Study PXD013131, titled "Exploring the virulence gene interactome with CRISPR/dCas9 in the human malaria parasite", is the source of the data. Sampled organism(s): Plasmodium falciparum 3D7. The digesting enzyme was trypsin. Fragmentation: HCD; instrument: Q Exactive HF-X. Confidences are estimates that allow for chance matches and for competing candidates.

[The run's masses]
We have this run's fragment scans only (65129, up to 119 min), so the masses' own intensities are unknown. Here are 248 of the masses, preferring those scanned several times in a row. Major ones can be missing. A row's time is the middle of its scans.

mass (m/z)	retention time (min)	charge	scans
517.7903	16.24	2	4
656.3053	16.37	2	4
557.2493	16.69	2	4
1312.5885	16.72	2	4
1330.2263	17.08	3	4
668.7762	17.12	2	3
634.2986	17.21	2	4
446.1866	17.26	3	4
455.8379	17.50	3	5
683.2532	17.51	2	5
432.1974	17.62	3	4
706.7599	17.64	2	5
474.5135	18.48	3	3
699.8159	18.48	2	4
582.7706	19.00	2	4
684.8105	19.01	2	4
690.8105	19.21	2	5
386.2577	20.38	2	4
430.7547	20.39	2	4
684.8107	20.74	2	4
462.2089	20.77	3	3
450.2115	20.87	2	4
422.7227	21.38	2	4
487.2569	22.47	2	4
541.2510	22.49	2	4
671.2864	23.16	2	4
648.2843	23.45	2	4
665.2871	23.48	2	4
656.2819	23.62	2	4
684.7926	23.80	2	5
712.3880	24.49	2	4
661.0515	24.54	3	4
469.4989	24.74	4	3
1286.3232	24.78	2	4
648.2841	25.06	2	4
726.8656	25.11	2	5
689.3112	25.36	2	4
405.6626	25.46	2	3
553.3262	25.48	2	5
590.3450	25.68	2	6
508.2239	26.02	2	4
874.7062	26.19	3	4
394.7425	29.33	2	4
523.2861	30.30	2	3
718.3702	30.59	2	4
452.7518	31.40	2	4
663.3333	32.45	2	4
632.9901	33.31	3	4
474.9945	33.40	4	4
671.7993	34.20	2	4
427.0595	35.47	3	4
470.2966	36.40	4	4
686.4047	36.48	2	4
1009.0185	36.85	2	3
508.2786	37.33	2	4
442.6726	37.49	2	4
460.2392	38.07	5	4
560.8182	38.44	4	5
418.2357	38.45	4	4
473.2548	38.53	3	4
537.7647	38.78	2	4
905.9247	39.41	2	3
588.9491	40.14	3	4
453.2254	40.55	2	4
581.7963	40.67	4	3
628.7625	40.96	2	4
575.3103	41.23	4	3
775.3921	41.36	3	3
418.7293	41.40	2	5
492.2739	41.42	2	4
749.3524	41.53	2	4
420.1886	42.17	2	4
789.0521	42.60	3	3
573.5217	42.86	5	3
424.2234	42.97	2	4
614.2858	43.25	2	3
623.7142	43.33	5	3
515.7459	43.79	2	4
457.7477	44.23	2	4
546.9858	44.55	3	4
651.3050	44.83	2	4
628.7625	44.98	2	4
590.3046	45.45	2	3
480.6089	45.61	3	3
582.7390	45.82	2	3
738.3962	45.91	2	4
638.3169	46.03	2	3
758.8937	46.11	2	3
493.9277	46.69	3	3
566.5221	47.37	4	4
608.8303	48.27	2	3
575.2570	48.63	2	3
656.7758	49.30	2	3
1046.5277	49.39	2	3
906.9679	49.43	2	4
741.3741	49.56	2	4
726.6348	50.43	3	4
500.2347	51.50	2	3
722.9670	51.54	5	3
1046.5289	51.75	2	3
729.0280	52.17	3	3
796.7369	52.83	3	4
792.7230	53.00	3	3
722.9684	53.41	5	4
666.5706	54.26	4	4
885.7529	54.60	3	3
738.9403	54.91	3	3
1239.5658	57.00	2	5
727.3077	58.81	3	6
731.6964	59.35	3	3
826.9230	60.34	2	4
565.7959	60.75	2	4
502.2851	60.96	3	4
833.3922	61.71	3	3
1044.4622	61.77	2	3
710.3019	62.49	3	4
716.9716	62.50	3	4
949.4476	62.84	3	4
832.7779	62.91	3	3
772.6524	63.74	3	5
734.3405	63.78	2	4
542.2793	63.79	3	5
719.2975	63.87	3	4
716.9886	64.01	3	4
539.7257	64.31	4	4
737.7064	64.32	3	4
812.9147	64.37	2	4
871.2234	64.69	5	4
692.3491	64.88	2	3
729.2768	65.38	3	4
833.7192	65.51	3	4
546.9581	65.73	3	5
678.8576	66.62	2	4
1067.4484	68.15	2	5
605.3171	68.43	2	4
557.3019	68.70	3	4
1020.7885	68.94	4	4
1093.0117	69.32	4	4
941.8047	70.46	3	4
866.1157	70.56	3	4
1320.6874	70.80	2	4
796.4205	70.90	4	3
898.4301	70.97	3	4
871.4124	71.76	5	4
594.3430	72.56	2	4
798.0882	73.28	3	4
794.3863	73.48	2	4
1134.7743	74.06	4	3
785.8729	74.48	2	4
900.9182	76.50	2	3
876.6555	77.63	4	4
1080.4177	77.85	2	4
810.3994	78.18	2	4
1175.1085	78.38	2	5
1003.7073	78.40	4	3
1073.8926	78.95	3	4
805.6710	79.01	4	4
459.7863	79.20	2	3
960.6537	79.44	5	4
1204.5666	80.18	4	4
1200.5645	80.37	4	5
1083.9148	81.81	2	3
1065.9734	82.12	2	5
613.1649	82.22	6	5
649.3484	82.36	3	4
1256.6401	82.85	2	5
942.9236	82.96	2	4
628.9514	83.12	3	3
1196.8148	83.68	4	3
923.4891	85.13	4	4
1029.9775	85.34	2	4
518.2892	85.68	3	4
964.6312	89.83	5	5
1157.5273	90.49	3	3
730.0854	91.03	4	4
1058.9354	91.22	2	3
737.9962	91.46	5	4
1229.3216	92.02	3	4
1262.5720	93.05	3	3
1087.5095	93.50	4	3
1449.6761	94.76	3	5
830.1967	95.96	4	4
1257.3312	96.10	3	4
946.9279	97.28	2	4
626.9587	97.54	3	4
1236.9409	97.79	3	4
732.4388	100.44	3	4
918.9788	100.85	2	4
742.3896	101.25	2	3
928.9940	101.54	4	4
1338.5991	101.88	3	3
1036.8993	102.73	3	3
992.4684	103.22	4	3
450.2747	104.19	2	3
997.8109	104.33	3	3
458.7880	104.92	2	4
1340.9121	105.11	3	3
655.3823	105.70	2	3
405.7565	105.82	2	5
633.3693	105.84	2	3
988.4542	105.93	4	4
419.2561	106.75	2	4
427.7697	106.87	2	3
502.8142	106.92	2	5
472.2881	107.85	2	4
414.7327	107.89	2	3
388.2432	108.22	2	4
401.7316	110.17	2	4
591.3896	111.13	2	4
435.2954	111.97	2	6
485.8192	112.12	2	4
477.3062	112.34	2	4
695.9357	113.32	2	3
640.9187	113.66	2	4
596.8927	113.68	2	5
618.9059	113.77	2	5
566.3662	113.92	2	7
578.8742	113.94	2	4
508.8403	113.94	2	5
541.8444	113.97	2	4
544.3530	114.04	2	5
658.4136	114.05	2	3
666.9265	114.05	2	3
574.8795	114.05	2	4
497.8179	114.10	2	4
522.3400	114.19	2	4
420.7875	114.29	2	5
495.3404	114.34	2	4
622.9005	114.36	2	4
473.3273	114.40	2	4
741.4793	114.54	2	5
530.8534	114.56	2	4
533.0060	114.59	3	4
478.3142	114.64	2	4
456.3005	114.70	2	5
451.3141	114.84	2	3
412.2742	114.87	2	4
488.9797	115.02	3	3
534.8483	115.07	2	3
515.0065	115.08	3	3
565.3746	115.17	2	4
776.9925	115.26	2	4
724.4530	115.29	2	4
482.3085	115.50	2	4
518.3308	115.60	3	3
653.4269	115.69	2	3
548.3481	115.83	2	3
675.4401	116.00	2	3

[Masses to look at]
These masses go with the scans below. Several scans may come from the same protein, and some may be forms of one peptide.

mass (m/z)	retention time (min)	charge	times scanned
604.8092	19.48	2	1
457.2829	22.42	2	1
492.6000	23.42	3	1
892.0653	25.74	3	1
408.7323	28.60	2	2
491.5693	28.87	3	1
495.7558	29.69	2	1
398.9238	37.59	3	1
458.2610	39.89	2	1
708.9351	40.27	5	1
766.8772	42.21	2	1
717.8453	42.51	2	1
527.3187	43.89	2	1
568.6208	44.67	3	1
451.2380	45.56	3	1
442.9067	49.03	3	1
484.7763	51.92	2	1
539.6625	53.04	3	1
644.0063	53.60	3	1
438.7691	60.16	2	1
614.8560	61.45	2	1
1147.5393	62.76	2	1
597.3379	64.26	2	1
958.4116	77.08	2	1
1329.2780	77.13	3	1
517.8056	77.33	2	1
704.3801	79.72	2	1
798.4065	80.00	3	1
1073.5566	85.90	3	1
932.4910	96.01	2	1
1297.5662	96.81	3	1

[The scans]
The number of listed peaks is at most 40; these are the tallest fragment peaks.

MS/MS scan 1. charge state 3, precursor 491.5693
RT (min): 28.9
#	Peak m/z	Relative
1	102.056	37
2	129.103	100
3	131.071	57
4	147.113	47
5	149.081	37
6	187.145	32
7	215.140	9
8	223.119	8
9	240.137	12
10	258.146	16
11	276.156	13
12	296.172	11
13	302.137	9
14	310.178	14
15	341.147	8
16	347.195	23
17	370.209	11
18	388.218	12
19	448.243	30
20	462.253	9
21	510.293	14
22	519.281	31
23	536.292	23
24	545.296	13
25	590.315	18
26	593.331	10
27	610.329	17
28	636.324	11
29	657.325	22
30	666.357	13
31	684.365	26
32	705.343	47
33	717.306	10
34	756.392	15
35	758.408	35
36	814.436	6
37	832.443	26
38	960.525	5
Identified fragments:
mz,ion
102.056,Imm-E
129.103,y1-H2O
147.113,y1
240.137,b2-H2O
258.146,b2
310.178,y2
510.293,y4
593.331,y5-CH4SO
657.325,y5
717.306,b6
756.392,y6
Best match: KEENSEVM[Oxidation]SLYK (prob. 99%)
Protein: Glutamic acid-rich protein GARP (PF3D7_0113000, Q9U0N1)

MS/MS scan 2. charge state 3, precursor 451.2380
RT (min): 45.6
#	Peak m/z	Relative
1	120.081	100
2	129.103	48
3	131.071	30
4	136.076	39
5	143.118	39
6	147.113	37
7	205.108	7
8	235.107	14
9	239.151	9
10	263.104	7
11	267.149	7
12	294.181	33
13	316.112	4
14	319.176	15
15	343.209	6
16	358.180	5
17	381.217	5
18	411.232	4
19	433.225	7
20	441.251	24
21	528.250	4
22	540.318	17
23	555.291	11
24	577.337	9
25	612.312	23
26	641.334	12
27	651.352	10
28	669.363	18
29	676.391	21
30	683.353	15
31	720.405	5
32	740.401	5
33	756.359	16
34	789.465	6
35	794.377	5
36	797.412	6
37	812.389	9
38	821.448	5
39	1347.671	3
Identified fragments:
mz,ion
120.081,Imm-F
129.103,y1-H2O
147.113,y1
239.151,b2-NH3
294.181,y2
343.209,b3
441.251,y3
540.318,y4
555.291,b5
612.312,b6
651.352,y5-H2O
669.363,y5
683.353,b7
740.401,y6
794.377,b8-H2O
797.412,y7
812.389,b8
Best match: VRSPDGAEVFFK (prob. 99%)
Protein: Small ubiquitin-related modifier (PF3D7_0505800, Q8I444)

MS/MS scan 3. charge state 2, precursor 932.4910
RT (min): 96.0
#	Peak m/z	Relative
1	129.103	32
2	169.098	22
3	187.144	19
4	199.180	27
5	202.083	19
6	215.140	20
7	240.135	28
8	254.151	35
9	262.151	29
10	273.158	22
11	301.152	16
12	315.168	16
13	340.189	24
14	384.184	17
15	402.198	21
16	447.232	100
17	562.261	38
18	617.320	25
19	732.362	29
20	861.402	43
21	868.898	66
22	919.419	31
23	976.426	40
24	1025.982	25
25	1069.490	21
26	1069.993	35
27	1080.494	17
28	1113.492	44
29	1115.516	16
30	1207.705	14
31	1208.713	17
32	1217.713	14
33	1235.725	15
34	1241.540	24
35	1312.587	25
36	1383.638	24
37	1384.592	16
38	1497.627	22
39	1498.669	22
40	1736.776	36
Identified fragments: none
Best match: unknown

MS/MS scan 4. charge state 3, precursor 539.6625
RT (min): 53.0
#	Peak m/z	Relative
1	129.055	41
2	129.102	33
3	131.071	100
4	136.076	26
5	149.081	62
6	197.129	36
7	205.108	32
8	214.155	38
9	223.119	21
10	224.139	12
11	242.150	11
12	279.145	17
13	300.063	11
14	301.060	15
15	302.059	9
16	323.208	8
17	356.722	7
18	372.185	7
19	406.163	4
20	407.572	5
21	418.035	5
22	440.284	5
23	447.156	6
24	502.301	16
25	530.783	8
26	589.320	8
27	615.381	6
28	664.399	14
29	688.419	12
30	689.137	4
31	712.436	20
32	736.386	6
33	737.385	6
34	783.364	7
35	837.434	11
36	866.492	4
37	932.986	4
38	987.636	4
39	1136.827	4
Identified fragments:
mz,ion
129.102,y1-H2O
214.155,a2
224.139,b2-H2O
242.150,b2
323.208,b6-H2O²⁺
356.722,y6²⁺
372.185,y3-NH3
502.301,y4
615.381,y5
664.399,int PPKVLE
688.419,y12²⁺
712.436,y6
Best match: QLPPKVLEPIIQNK (prob. 90%)
Protein: Inner membrane complex protein 1g, putative (PF3D7_0525800, Q8I3K7)

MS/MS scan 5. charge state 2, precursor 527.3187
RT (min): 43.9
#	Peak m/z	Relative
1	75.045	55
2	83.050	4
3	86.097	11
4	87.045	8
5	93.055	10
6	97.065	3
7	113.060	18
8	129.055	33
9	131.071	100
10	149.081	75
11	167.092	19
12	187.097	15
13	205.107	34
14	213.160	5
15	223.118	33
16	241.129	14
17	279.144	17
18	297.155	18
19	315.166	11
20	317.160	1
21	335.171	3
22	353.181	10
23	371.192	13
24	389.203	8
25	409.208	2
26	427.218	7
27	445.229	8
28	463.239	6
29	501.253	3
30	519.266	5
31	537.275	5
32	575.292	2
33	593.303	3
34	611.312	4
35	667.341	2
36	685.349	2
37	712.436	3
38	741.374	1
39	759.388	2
Identified fragments:
mz,ion
86.097,Imm-L/I
213.160,b2
712.436,y6
Best match: VLEPIIQNK (prob. 90%)
Protein: Inner membrane complex protein 1g, putative (PF3D7_0525800, Q8I3K7)

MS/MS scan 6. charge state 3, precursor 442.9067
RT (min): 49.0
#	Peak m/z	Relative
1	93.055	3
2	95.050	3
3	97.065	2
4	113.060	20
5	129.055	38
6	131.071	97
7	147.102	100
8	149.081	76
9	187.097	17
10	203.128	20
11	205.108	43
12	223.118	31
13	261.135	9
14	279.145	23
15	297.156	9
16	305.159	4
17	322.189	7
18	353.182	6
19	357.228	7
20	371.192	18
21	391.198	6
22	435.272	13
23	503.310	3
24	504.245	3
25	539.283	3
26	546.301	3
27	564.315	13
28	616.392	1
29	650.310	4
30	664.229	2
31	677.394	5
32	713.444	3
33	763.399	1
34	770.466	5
Identified fragments:
mz,ion
305.159,y2-NH3
322.189,y2
435.272,y3
504.245,b4-H2O
546.301,y4-H2O
564.315,y4
650.310,b5
677.394,y5
763.399,b6
Best match: KEYTQLEIFR (prob. 90%)
Protein: Eukaryotic translation initiation factor 3 subunit B (PF3D7_0517700, Q8I3T1)

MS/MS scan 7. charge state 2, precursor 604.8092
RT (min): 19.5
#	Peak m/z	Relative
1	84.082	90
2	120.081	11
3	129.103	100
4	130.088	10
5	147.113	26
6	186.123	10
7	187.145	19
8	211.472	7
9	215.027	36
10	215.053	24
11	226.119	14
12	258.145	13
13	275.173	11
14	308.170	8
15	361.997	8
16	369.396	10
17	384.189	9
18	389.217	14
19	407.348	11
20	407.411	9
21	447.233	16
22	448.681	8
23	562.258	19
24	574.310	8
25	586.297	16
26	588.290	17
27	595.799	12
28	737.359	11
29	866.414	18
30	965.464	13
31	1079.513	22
Identified fragments:
mz,ion
84.082,Imm-K-NH3
120.081,Imm-F
129.103,y1-H2O
130.088,y1-NH3
147.113,y1
226.119,b2-NH3
258.145,y2-NH3
275.173,y2
389.217,y3
595.799,precursor-NH3²⁺
737.359,y6
866.414,y7
965.464,y8
1079.513,y9
Best match: KNVENSFNQK isolated at M+1 (prob. 99%)
Protein: Eukaryotic translation initiation factor 3 subunit B (PF3D7_0517700, Q8I3T1)

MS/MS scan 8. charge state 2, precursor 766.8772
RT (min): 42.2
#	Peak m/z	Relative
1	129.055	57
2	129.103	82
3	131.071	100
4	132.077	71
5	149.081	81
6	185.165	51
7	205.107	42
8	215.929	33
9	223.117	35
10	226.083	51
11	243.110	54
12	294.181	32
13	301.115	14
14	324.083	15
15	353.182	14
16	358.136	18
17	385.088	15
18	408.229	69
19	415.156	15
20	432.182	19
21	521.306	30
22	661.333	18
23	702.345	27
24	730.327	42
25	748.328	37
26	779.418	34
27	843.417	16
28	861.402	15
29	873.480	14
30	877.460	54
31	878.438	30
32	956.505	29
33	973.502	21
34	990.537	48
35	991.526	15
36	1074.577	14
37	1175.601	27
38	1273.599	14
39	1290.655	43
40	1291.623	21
Identified fragments:
mz,ion
129.103,y1-H2O
226.083,b2-NH3
243.110,b2
294.181,y2
301.115,int QDG
358.136,b3
408.229,y3
415.156,b4
521.306,y4
877.460,y7
973.502,y8-NH3
990.537,y8
1175.601,y10
1273.599,y11-NH3
1290.655,y11
Best match: NQDGQINNQINFK (prob. 99%)
Protein: Nucleolar preribosomal GTPase, putative (PF3D7_0528800, Q8I3H9)

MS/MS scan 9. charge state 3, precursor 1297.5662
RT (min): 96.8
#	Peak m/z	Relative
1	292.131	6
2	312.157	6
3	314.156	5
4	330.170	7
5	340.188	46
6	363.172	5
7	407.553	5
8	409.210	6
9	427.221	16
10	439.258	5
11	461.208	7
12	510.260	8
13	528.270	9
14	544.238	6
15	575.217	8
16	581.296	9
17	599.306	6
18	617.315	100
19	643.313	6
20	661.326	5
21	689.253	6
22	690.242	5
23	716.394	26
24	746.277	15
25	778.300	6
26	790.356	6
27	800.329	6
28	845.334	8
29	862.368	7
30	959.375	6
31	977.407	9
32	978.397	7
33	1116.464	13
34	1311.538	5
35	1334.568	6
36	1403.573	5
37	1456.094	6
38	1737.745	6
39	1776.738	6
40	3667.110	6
Identified fragments: none
Best match: unknown

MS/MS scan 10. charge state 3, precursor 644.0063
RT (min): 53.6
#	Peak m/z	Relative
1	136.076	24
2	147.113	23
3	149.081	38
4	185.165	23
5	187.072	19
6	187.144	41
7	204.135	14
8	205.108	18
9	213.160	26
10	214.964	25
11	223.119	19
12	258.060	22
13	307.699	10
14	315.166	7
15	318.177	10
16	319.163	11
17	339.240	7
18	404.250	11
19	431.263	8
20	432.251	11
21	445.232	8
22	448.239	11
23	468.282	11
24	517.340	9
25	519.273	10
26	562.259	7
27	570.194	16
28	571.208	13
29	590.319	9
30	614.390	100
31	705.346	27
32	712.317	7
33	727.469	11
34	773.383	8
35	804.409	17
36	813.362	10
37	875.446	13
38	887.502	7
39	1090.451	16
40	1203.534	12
Identified fragments: none
Best match: no confident match

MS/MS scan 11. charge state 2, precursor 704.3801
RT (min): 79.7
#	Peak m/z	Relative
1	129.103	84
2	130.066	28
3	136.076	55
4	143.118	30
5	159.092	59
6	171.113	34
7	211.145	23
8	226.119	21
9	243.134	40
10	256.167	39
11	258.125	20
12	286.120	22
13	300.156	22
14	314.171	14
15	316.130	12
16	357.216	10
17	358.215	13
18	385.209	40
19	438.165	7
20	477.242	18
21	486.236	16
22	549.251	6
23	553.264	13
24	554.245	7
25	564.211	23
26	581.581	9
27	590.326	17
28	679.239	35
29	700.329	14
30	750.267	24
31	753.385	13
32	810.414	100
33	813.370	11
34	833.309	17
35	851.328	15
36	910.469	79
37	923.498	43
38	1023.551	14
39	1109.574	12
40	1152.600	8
Identified fragments:
mz,ion
129.103,y1-H2O
136.076,Imm-Y
256.167,b3
314.171,int ALE
357.216,a4
358.215,int PLF
385.209,b4
553.264,y4
700.329,y5
910.469,y7
1023.551,y8
1152.600,y9
Best match: AALEIPLFYENK (prob. 90%)
Protein: RRM domain-containing protein (PF3D7_0617300, C6KT14)

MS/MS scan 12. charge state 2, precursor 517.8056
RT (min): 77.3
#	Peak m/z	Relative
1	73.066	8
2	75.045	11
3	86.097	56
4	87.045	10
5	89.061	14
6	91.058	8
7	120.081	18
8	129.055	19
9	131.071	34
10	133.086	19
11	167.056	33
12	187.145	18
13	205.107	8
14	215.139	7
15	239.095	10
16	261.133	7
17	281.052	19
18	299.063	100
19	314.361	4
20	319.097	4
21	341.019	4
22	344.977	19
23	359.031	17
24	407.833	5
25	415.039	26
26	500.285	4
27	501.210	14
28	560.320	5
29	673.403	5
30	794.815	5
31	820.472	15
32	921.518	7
Identified fragments:
mz,ion
86.097,Imm-L/I
120.081,Imm-F
187.145,a2
215.139,b2
560.320,y4
673.403,y5
820.472,y6
921.518,y7
Best match: ITFINWLK (prob. 98%)
Protein: Kelch protein K13 (PF3D7_1343700, Q8IDQ2)

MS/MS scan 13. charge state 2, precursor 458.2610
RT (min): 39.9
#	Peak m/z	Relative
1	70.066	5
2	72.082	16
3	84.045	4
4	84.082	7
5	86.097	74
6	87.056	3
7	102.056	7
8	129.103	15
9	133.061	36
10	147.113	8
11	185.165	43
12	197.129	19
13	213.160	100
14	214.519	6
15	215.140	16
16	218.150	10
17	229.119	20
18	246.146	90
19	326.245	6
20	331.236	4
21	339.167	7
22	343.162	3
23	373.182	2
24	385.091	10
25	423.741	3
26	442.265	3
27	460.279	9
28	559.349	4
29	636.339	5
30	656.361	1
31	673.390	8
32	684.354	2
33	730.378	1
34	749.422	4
Identified fragments:
mz,ion
72.082,Imm-V
84.045,Imm-E-H2O
84.082,Imm-K-NH3
86.097,Imm-L/I
87.056,Imm-N
102.056,a1
129.103,y1-H2O
147.113,y1
215.140,a2
218.150,y2
331.236,y3
339.167,b3-H2O
343.162,int NVE
442.265,y4-H2O
460.279,y4
559.349,y5
656.361,y6-NH3
673.390,y6
Best match: EINVEIAK (prob. 99%)
Protein: Transformer-2 protein homolog beta, putative (PF3D7_1002400.1, Q8IK12)

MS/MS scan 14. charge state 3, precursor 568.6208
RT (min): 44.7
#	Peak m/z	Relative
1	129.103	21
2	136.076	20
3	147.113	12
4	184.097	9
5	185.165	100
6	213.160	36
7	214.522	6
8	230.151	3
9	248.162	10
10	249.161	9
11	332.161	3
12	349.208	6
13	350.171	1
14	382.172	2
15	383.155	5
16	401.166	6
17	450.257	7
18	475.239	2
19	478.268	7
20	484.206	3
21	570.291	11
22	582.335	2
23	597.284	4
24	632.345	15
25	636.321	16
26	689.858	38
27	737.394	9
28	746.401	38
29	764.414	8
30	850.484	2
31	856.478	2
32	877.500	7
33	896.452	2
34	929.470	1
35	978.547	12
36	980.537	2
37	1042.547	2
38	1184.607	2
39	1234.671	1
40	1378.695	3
Identified fragments:
mz,ion
129.103,y1-H2O
136.076,Imm-Y
147.113,y1
249.161,a2
478.268,y4
737.394,y6
850.484,y7
1184.607,y10
Best match: LYNENGYLMKPYAK (prob. 90%)
Protein: Signal peptidase complex subunit 2 (SPC25, Q9NFA0)

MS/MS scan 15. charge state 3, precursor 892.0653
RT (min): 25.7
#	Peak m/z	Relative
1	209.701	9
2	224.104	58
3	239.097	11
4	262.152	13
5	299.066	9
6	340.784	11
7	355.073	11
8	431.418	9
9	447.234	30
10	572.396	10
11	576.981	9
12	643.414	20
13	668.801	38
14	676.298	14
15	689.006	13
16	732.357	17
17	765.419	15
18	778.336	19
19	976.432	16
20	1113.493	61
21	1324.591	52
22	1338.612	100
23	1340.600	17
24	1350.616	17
Identified fragments: none
Best match: unidentified

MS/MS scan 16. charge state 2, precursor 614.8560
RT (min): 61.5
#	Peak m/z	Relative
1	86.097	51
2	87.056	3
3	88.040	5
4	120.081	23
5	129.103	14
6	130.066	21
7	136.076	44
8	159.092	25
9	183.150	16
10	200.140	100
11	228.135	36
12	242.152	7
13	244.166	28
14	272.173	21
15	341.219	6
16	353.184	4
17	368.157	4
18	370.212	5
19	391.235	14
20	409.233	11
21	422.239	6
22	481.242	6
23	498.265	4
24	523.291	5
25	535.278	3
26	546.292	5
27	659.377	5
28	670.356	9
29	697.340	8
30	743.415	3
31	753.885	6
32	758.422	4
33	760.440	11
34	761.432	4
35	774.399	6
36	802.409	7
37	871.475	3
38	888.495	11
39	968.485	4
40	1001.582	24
Identified fragments:
mz,ion
86.097,Imm-L/I
87.056,a1
120.081,Imm-F
129.103,y1-H2O
200.140,a2
228.135,b2
242.152,int LQ
244.166,y2
341.219,b3
370.212,int LQQ
391.235,y3
498.265,int LQQQ
743.415,y6-NH3
760.440,y6
871.475,y7-NH3
888.495,y7
1001.582,y8
Best match: NILQQQLFPK (prob. 99%)
Protein: Nucleoporin NUP116/NSP116, putative (PF3D7_1473700, Q8IKA0)

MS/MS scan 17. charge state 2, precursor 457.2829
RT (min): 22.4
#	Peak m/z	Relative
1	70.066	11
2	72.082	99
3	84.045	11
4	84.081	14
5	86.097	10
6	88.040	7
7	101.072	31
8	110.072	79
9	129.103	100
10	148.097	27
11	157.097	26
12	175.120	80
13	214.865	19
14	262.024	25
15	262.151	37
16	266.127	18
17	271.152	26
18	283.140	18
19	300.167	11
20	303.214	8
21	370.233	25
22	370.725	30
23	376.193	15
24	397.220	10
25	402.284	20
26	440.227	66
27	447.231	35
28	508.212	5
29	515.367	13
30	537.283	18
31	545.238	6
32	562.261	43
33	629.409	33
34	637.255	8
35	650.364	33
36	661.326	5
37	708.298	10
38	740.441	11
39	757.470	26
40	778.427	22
Identified fragments:
mz,ion
72.082,Imm-V
84.045,Imm-Q-NH3
84.081,Imm-K-NH3
86.097,Imm-L/I
101.072,Imm-Q
129.103,a2
157.097,b2
175.120,y1
303.214,y2
370.725,y6-NH3²⁺
402.284,y3
515.367,y4
629.409,y5
740.441,y6-NH3
757.470,y6
Best match: GVQNIVKR (prob. 99%)
Protein: Transformer-2 protein homolog beta, putative (PF3D7_1002400.1, Q8IK12)

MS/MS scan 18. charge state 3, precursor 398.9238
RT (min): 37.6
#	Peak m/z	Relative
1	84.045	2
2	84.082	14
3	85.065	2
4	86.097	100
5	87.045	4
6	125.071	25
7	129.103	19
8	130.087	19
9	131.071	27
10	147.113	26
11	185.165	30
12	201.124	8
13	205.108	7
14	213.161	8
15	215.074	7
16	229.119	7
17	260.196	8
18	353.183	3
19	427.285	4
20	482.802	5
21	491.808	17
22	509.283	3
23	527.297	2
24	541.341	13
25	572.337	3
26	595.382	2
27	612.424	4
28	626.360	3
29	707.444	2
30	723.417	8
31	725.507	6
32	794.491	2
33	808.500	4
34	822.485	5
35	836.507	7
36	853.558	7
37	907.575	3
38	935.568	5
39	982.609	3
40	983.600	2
Identified fragments:
mz,ion
84.045,Imm-E-H2O
84.082,Imm-K-NH3
86.097,Imm-L/I
129.103,y1-H2O
130.087,y1-NH3
147.113,y1
185.165,a2
201.124,int VE-CO
213.161,b2
229.119,int VE
260.196,y2
427.285,y7²⁺
482.802,y8-H2O²⁺
491.808,y8²⁺
527.297,int EQIR
541.341,y9²⁺
612.424,y5
725.507,y6
836.507,b7
853.558,y7
907.575,a8
935.568,b8
982.609,y8
Best match: IVEQIRPVIK (prob. 99%)
Protein: Inner membrane complex protein 1g, putative (PF3D7_0525800, Q8I3K7)

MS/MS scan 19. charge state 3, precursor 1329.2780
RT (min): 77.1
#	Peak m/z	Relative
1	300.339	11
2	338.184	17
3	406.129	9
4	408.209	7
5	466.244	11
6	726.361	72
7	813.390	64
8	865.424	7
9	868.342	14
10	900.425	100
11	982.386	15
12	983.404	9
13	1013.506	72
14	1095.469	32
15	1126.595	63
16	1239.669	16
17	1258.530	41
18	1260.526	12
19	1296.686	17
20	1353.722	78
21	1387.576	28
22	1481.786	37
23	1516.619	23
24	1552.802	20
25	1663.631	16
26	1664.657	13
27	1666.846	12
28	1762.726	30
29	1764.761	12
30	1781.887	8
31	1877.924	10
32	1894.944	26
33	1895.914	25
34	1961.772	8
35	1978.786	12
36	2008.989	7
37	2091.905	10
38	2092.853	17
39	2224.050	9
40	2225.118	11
Identified fragments:
mz,ion
338.184,y2
406.129,int EEM[Oxidation]
466.244,y3
726.361,y5
813.390,y6
868.342,b8
900.425,y7
982.386,b9
1013.506,y8
1095.469,b10
1126.595,y9
1239.669,y10
1258.530,b11
1296.686,y11
1353.722,y12
1387.576,b12
1481.786,y13
1516.619,b13
1552.802,y14
1663.631,b14
1666.846,y15
1762.726,b15
1877.924,y17-NH3
1894.944,y17
1961.772,b17-NH3
1978.786,b17
2091.905,b18
Best match: NATEHGEENLYEEM[Oxidation]VSEINNNAQGGLLLSSPYQYR (prob. 99%)
Protein: Glutamic acid-rich protein GARP (PF3D7_0113000, Q9U0N1)

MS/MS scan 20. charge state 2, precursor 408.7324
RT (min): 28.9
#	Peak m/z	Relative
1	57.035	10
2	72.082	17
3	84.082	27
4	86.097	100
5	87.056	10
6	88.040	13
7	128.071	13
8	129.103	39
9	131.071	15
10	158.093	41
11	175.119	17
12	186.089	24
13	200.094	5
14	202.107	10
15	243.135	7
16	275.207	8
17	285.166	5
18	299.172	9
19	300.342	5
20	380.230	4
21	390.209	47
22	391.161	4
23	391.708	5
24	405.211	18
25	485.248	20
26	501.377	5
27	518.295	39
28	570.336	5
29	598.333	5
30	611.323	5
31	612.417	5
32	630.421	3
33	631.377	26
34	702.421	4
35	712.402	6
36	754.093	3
Identified fragments:
mz,ion
86.097,Imm-L/I
87.056,a1
158.093,a2
175.119,y1
186.089,b2
299.172,b3
405.211,y3
518.295,y4
631.377,y5
702.421,y6
Best match: NALLTER (prob. 98%)
Protein: Eukaryotic translation initiation factor 3 subunit B (PF3D7_0517700, Q8I3T1)

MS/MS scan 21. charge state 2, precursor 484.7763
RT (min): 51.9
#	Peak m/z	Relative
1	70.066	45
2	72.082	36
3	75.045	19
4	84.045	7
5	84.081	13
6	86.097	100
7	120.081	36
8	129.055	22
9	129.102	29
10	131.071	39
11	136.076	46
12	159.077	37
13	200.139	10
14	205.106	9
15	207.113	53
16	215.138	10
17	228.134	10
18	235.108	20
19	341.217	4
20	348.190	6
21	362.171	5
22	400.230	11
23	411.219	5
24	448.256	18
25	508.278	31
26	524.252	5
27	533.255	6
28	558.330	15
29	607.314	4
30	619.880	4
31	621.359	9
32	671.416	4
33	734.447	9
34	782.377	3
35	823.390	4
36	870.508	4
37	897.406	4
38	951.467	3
Identified fragments:
mz,ion
70.066,Imm-P
84.081,Imm-K-NH3
86.097,Imm-L/I
129.102,y1-H2O
136.076,Imm-Y
207.113,a2
235.108,b2
348.190,b3
362.171,int PYT
411.219,y3
508.278,y4
558.330,b5
621.359,y5
734.447,y6
Best match: AYLLPYTK (prob. 95%)
Protein: ATP-dependent RNA helicase DDX60, putative (PF3D7_0903400, Q8I3B4)

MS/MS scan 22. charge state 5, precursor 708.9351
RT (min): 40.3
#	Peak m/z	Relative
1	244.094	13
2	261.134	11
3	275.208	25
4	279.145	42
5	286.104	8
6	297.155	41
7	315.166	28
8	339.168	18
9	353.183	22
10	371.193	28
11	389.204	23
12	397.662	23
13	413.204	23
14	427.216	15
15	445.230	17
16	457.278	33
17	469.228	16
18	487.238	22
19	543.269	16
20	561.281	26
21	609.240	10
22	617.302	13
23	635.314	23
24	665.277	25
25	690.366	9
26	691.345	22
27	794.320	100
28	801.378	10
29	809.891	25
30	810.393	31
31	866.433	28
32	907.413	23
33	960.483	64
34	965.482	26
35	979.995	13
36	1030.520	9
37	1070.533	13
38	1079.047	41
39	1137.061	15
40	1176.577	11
Identified fragments:
mz,ion
275.208,y2
397.662,b7²⁺
469.228,y12³⁺
665.277,b6
794.320,b7
801.378,y14-NH3²⁺
809.891,y14²⁺
810.393,y14²⁺+i
866.433,y15²⁺
907.413,b8
979.995,y17²⁺
1030.520,y18²⁺
1070.533,y19-NH3²⁺
1079.047,y19²⁺
Best match: NAHNNNEISSSTDPTNIINVNDKDNENSVDKK (prob. 90%)
Protein: Glutamic acid-rich protein GARP (PF3D7_0113000, Q9U0N1)

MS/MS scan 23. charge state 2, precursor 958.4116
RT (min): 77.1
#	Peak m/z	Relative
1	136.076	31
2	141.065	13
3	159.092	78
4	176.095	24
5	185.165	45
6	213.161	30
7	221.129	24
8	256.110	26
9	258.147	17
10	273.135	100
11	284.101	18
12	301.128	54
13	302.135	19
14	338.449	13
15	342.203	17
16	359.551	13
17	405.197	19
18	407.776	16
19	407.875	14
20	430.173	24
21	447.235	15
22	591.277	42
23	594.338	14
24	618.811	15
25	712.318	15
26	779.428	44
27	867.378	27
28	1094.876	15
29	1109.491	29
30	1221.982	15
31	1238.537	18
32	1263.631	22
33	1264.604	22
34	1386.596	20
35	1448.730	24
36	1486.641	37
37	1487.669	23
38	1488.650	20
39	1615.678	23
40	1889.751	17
Identified fragments:
mz,ion
159.092,Imm-W
258.147,y2-H2O
273.135,a2
284.101,b2-NH3
301.128,b2
405.197,y3
430.173,b3
591.277,y4
867.378,y6
1109.491,y8
1238.537,y9
1486.641,y11
1615.678,y12
Best match: NWETFENQFEWEEK (prob. 99%)
Protein: Eukaryotic translation initiation factor 3 subunit B (PF3D7_0517700, Q8I3T1)

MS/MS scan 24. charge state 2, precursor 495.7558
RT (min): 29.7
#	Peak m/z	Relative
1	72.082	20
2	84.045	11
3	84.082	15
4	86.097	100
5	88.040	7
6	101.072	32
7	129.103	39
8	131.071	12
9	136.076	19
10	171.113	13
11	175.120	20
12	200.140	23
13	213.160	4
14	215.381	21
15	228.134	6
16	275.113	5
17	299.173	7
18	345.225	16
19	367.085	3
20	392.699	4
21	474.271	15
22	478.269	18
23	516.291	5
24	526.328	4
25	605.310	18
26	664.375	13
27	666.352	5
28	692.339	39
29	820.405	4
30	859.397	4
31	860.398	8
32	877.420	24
Identified fragments:
mz,ion
72.082,Imm-V
84.045,Imm-E-H2O
86.097,Imm-L/I
101.072,Imm-Q
171.113,b2
175.120,y1
299.173,b3
345.225,y3
474.271,y4
605.310,y5
692.339,y6
820.405,y7
859.397,y8-H2O
860.398,y8-NH3
877.420,y8
Best match: LGQSMEAVR (prob. 99%)
Protein: Small ubiquitin-related modifier (PF3D7_0505800, Q8I444)

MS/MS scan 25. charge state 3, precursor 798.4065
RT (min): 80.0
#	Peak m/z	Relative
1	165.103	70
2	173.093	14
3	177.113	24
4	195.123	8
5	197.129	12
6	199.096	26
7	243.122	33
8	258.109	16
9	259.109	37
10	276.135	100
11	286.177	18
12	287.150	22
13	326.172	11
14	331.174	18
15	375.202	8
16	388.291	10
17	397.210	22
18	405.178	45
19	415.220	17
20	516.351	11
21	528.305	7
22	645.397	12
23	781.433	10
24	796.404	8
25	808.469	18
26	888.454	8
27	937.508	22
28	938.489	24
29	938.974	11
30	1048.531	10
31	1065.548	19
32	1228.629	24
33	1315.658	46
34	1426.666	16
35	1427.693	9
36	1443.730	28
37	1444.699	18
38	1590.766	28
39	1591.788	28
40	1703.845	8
Identified fragments:
mz,ion
173.093,int TA
258.109,int QE
259.109,b2-NH3
276.135,b2
286.177,int ITA
388.291,y3
405.178,b3
415.220,int EITA
516.351,y4
645.397,y5
808.469,y6
937.508,y7
938.489,y15²⁺
1048.531,y8-NH3
1065.548,y8
1228.629,y9
1315.658,y10
1426.666,y11-NH3
1443.730,y11
1590.766,y12
1703.845,y13
Best match: FQEITALFQSYQEYEQLKK (prob. 99%)
Protein: Eukaryotic translation initiation factor 3 subunit B (PF3D7_0517700, Q8I3T1)

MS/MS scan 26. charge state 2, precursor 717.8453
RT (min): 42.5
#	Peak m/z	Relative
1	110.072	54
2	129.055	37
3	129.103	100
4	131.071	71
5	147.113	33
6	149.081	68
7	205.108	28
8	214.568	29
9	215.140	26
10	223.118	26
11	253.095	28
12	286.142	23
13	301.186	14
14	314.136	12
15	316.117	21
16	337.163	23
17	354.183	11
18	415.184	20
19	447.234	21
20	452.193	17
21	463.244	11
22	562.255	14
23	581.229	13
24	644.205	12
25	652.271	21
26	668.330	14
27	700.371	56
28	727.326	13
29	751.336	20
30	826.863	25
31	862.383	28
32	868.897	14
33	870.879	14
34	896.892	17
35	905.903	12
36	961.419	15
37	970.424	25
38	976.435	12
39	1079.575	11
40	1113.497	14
Identified fragments: none
Best match: unassigned

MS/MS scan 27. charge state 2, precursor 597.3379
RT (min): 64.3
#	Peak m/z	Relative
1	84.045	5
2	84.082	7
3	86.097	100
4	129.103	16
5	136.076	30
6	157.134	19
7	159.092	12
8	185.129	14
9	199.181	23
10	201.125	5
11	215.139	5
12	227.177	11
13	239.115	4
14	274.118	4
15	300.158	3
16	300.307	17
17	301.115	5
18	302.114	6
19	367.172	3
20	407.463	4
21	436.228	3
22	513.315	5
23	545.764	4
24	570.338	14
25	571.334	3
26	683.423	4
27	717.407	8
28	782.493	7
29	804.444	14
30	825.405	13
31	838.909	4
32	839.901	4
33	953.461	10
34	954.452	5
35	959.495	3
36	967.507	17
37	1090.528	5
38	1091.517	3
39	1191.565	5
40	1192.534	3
Identified fragments:
mz,ion
84.045,Imm-Q-NH3
86.097,Imm-L/I
136.076,Imm-Y
199.181,a2
227.177,b2
513.315,y4
570.338,y5
717.407,y6
804.444,y7
967.507,y8
Best match: LLYSFGPQIR (prob. 99%)
Protein: Ubiquitin carboxyl-terminal hydrolase, putative (PF3D7_0726500, Q8IBJ1)

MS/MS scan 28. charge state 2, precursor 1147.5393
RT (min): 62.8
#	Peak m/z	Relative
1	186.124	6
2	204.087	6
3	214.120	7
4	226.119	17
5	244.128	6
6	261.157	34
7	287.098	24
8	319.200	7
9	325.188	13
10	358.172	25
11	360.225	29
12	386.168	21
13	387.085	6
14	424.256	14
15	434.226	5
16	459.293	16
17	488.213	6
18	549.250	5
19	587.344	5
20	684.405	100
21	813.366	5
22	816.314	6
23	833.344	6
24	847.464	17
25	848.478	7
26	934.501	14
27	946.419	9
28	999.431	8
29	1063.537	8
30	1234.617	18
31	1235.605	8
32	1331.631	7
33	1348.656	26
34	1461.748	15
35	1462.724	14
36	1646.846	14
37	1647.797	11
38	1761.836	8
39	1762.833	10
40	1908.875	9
Identified fragments:
mz,ion
186.124,int NV-CO
214.120,int NV
226.119,int PQ
244.128,y2-NH3
261.157,y2
287.098,b3
325.188,int PQV
358.172,a4
360.225,y3
386.168,b4
424.256,int PQVV
459.293,y4
587.344,y5
684.405,y6
816.314,b8-NH3
833.344,b8
847.464,y7
934.501,y8
946.419,b9
1063.537,y9
1234.617,y11
1331.631,y12-NH3
1348.656,y12
1461.748,y13
1761.836,y16
1762.833,y16+i
1908.875,y17
Best match: GDNVFDGQINGNESYPQVVNK (prob. 99%)
Protein: Inner membrane complex protein 1g, putative (PF3D7_0525800, Q8I3K7)

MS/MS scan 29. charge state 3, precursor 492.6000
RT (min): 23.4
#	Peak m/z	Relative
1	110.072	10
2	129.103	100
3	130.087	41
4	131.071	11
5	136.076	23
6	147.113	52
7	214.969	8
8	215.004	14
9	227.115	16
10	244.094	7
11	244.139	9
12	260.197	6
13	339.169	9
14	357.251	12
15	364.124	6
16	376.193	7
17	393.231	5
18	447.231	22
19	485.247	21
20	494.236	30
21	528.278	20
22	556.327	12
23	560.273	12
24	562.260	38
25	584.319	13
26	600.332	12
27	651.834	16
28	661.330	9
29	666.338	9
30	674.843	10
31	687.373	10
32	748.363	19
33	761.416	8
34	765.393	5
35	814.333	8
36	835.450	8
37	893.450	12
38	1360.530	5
Identified fragments:
mz,ion
129.103,y1-H2O
130.087,y1-NH3
136.076,Imm-Y
147.113,y1
260.197,y2
357.251,y3
393.231,y7²⁺
528.278,b4
560.273,b9²⁺
600.332,y5
748.363,b6
Best match: IREEYGKDQPLK (prob. 99%)
Protein: Adenosylhomocysteinase (PFE1050w, P50250)

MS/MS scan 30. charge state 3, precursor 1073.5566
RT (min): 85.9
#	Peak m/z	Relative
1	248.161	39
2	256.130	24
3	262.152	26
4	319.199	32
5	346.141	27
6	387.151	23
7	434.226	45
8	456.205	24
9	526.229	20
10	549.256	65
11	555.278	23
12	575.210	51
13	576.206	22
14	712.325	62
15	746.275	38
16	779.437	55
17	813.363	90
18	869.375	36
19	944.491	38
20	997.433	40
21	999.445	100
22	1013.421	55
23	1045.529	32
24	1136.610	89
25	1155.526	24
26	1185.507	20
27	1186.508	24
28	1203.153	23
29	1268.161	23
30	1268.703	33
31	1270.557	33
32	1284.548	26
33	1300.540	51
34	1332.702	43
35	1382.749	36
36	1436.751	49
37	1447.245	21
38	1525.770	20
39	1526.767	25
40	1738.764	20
Identified fragments:
mz,ion
256.130,b3
456.205,b5
555.278,b6
1136.610,y10
1268.161,y23²⁺
1332.702,y24²⁺
1436.751,y13
1525.770,y28²⁺
Best match: APSAEVEMTAYVILAHVTAQPAPNPEDLKR (prob. 60%)
Protein: Alpha-2-macroglobulin (A2M, Q7SIH1, Bos taurus), a common contaminant, if the peptide is right

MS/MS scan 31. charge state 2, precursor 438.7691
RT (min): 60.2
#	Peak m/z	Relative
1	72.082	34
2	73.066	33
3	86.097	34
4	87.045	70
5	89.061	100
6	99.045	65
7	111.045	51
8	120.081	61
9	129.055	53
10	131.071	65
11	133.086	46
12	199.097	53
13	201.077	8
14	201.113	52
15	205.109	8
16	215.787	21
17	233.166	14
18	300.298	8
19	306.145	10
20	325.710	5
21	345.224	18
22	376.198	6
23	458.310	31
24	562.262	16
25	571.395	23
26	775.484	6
Identified fragments:
mz,ion
72.082,Imm-V
86.097,Imm-L/I
120.081,Imm-F
306.145,b3
458.310,y4
571.395,y5
Best match: FGTLVALR (prob. 40%)
Protein: Zinc finger protein, putative (PF3D7_1344300, C0H5H1), if the peptide is right

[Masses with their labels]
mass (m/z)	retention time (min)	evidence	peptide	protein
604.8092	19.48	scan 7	KNVENSFNQK isolated at M+1	Eukaryotic translation initiation factor 3 subunit B (Q8I3T1)
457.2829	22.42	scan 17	GVQNIVKR	Transformer-2 protein homolog beta, putative (Q8IK12)
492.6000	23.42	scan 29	IREEYGKDQPLK	PFE1050w
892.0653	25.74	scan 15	unlabelled	-
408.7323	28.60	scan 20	NALLTER	Eukaryotic translation initiation factor 3 subunit B (Q8I3T1)
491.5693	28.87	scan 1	KEENSEVM[Oxidation]SLYK	Glutamic acid-rich protein GARP (Q9U0N1)
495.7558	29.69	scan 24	LGQSMEAVR	Small ubiquitin-related modifier (Q8I444)
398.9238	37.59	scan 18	IVEQIRPVIK	Inner membrane complex protein 1g, putative (Q8I3K7)
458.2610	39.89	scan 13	EINVEIAK	Transformer-2 protein homolog beta, putative (Q8IK12)
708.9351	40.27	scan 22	NAHNNNEISSSTDPTNIINVNDKDNENSVDKK	Glutamic acid-rich protein GARP (Q9U0N1)
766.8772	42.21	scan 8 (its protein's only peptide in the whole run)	NQDGQINNQINFK	Nucleolar preribosomal GTPase, putative (Q8I3H9) (rests on one peptide)
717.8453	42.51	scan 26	unlabelled	-
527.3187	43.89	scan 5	VLEPIIQNK	Inner membrane complex protein 1g, putative (Q8I3K7)
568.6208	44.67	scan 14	LYNENGYLMKPYAK	SPC25
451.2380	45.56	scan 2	VRSPDGAEVFFK	Small ubiquitin-related modifier (Q8I444)
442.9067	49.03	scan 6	KEYTQLEIFR	Eukaryotic translation initiation factor 3 subunit B (Q8I3T1)
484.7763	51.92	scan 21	AYLLPYTK	ATP-dependent RNA helicase DDX60, putative (Q8I3B4)
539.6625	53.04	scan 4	QLPPKVLEPIIQNK	Inner membrane complex protein 1g, putative (Q8I3K7)
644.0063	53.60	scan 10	unlabelled	-
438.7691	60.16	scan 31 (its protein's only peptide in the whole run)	FGTLVALR (only a guess)	Zinc finger protein, putative (C0H5H1), if the peptide is right (rests on one peptide)
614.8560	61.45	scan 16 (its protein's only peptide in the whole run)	NILQQQLFPK	Nucleoporin NUP116/NSP116, putative (Q8IKA0) (rests on one peptide)
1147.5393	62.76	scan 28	GDNVFDGQINGNESYPQVVNK	Inner membrane complex protein 1g, putative (Q8I3K7)
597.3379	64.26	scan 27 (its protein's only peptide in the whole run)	LLYSFGPQIR	Ubiquitin carboxyl-terminal hydrolase, putative (Q8IBJ1) (rests on one peptide)
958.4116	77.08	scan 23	NWETFENQFEWEEK	Eukaryotic translation initiation factor 3 subunit B (Q8I3T1)
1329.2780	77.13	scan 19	NATEHGEENLYEEM[Oxidation]VSEINNNAQGGLLLSSPYQYR	Glutamic acid-rich protein GARP (Q9U0N1)
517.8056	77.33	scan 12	ITFINWLK	Kelch protein K13 (Q8IDQ2)
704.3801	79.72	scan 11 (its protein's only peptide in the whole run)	AALEIPLFYENK	RRM domain-containing protein (C6KT14) (rests on one peptide)
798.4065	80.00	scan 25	FQEITALFQSYQEYEQLKK	Eukaryotic translation initiation factor 3 subunit B (Q8I3T1)
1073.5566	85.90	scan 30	APSAEVEMTAYVILAHVTAQPAPNPEDLKR (uncertain)	A2M of Bos taurus, a contaminant, if the peptide is right
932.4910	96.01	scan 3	unlabelled	-
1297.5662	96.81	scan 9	unlabelled	-

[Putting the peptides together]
- Scans 1, 19 and 22: 3 peptides of Glutamic acid-rich protein GARP (PF3D7_0113000, Q9U0N1). These scans cover residues 89-120, 164-175 and 183-217 of its 673 residues.
- Scans 2 and 24: 2 peptides of Small ubiquitin-related modifier (PF3D7_0505800, Q8I444). These scans cover residues 27-38 and 56-64 of its 100 residues.
- Scans 4, 5, 18 and 28: 4 peptides of Inner membrane complex protein 1g, putative (PF3D7_0525800, Q8I3K7). These scans cover residues 13-47 and 72-81 of its 300 residues.
- Scans 6, 7, 20, 23 and 25: 5 peptides of Eukaryotic translation initiation factor 3 subunit B (PF3D7_0517700, Q8I3T1). These scans cover residues 427-436 and 651-700 of its 716 residues.
- Scans 13 and 17: 2 peptides of Transformer-2 protein homolog beta, putative (PF3D7_1002400.1, Q8IK12). These scans cover residues 90-97 and 111-118 of its 248 residues.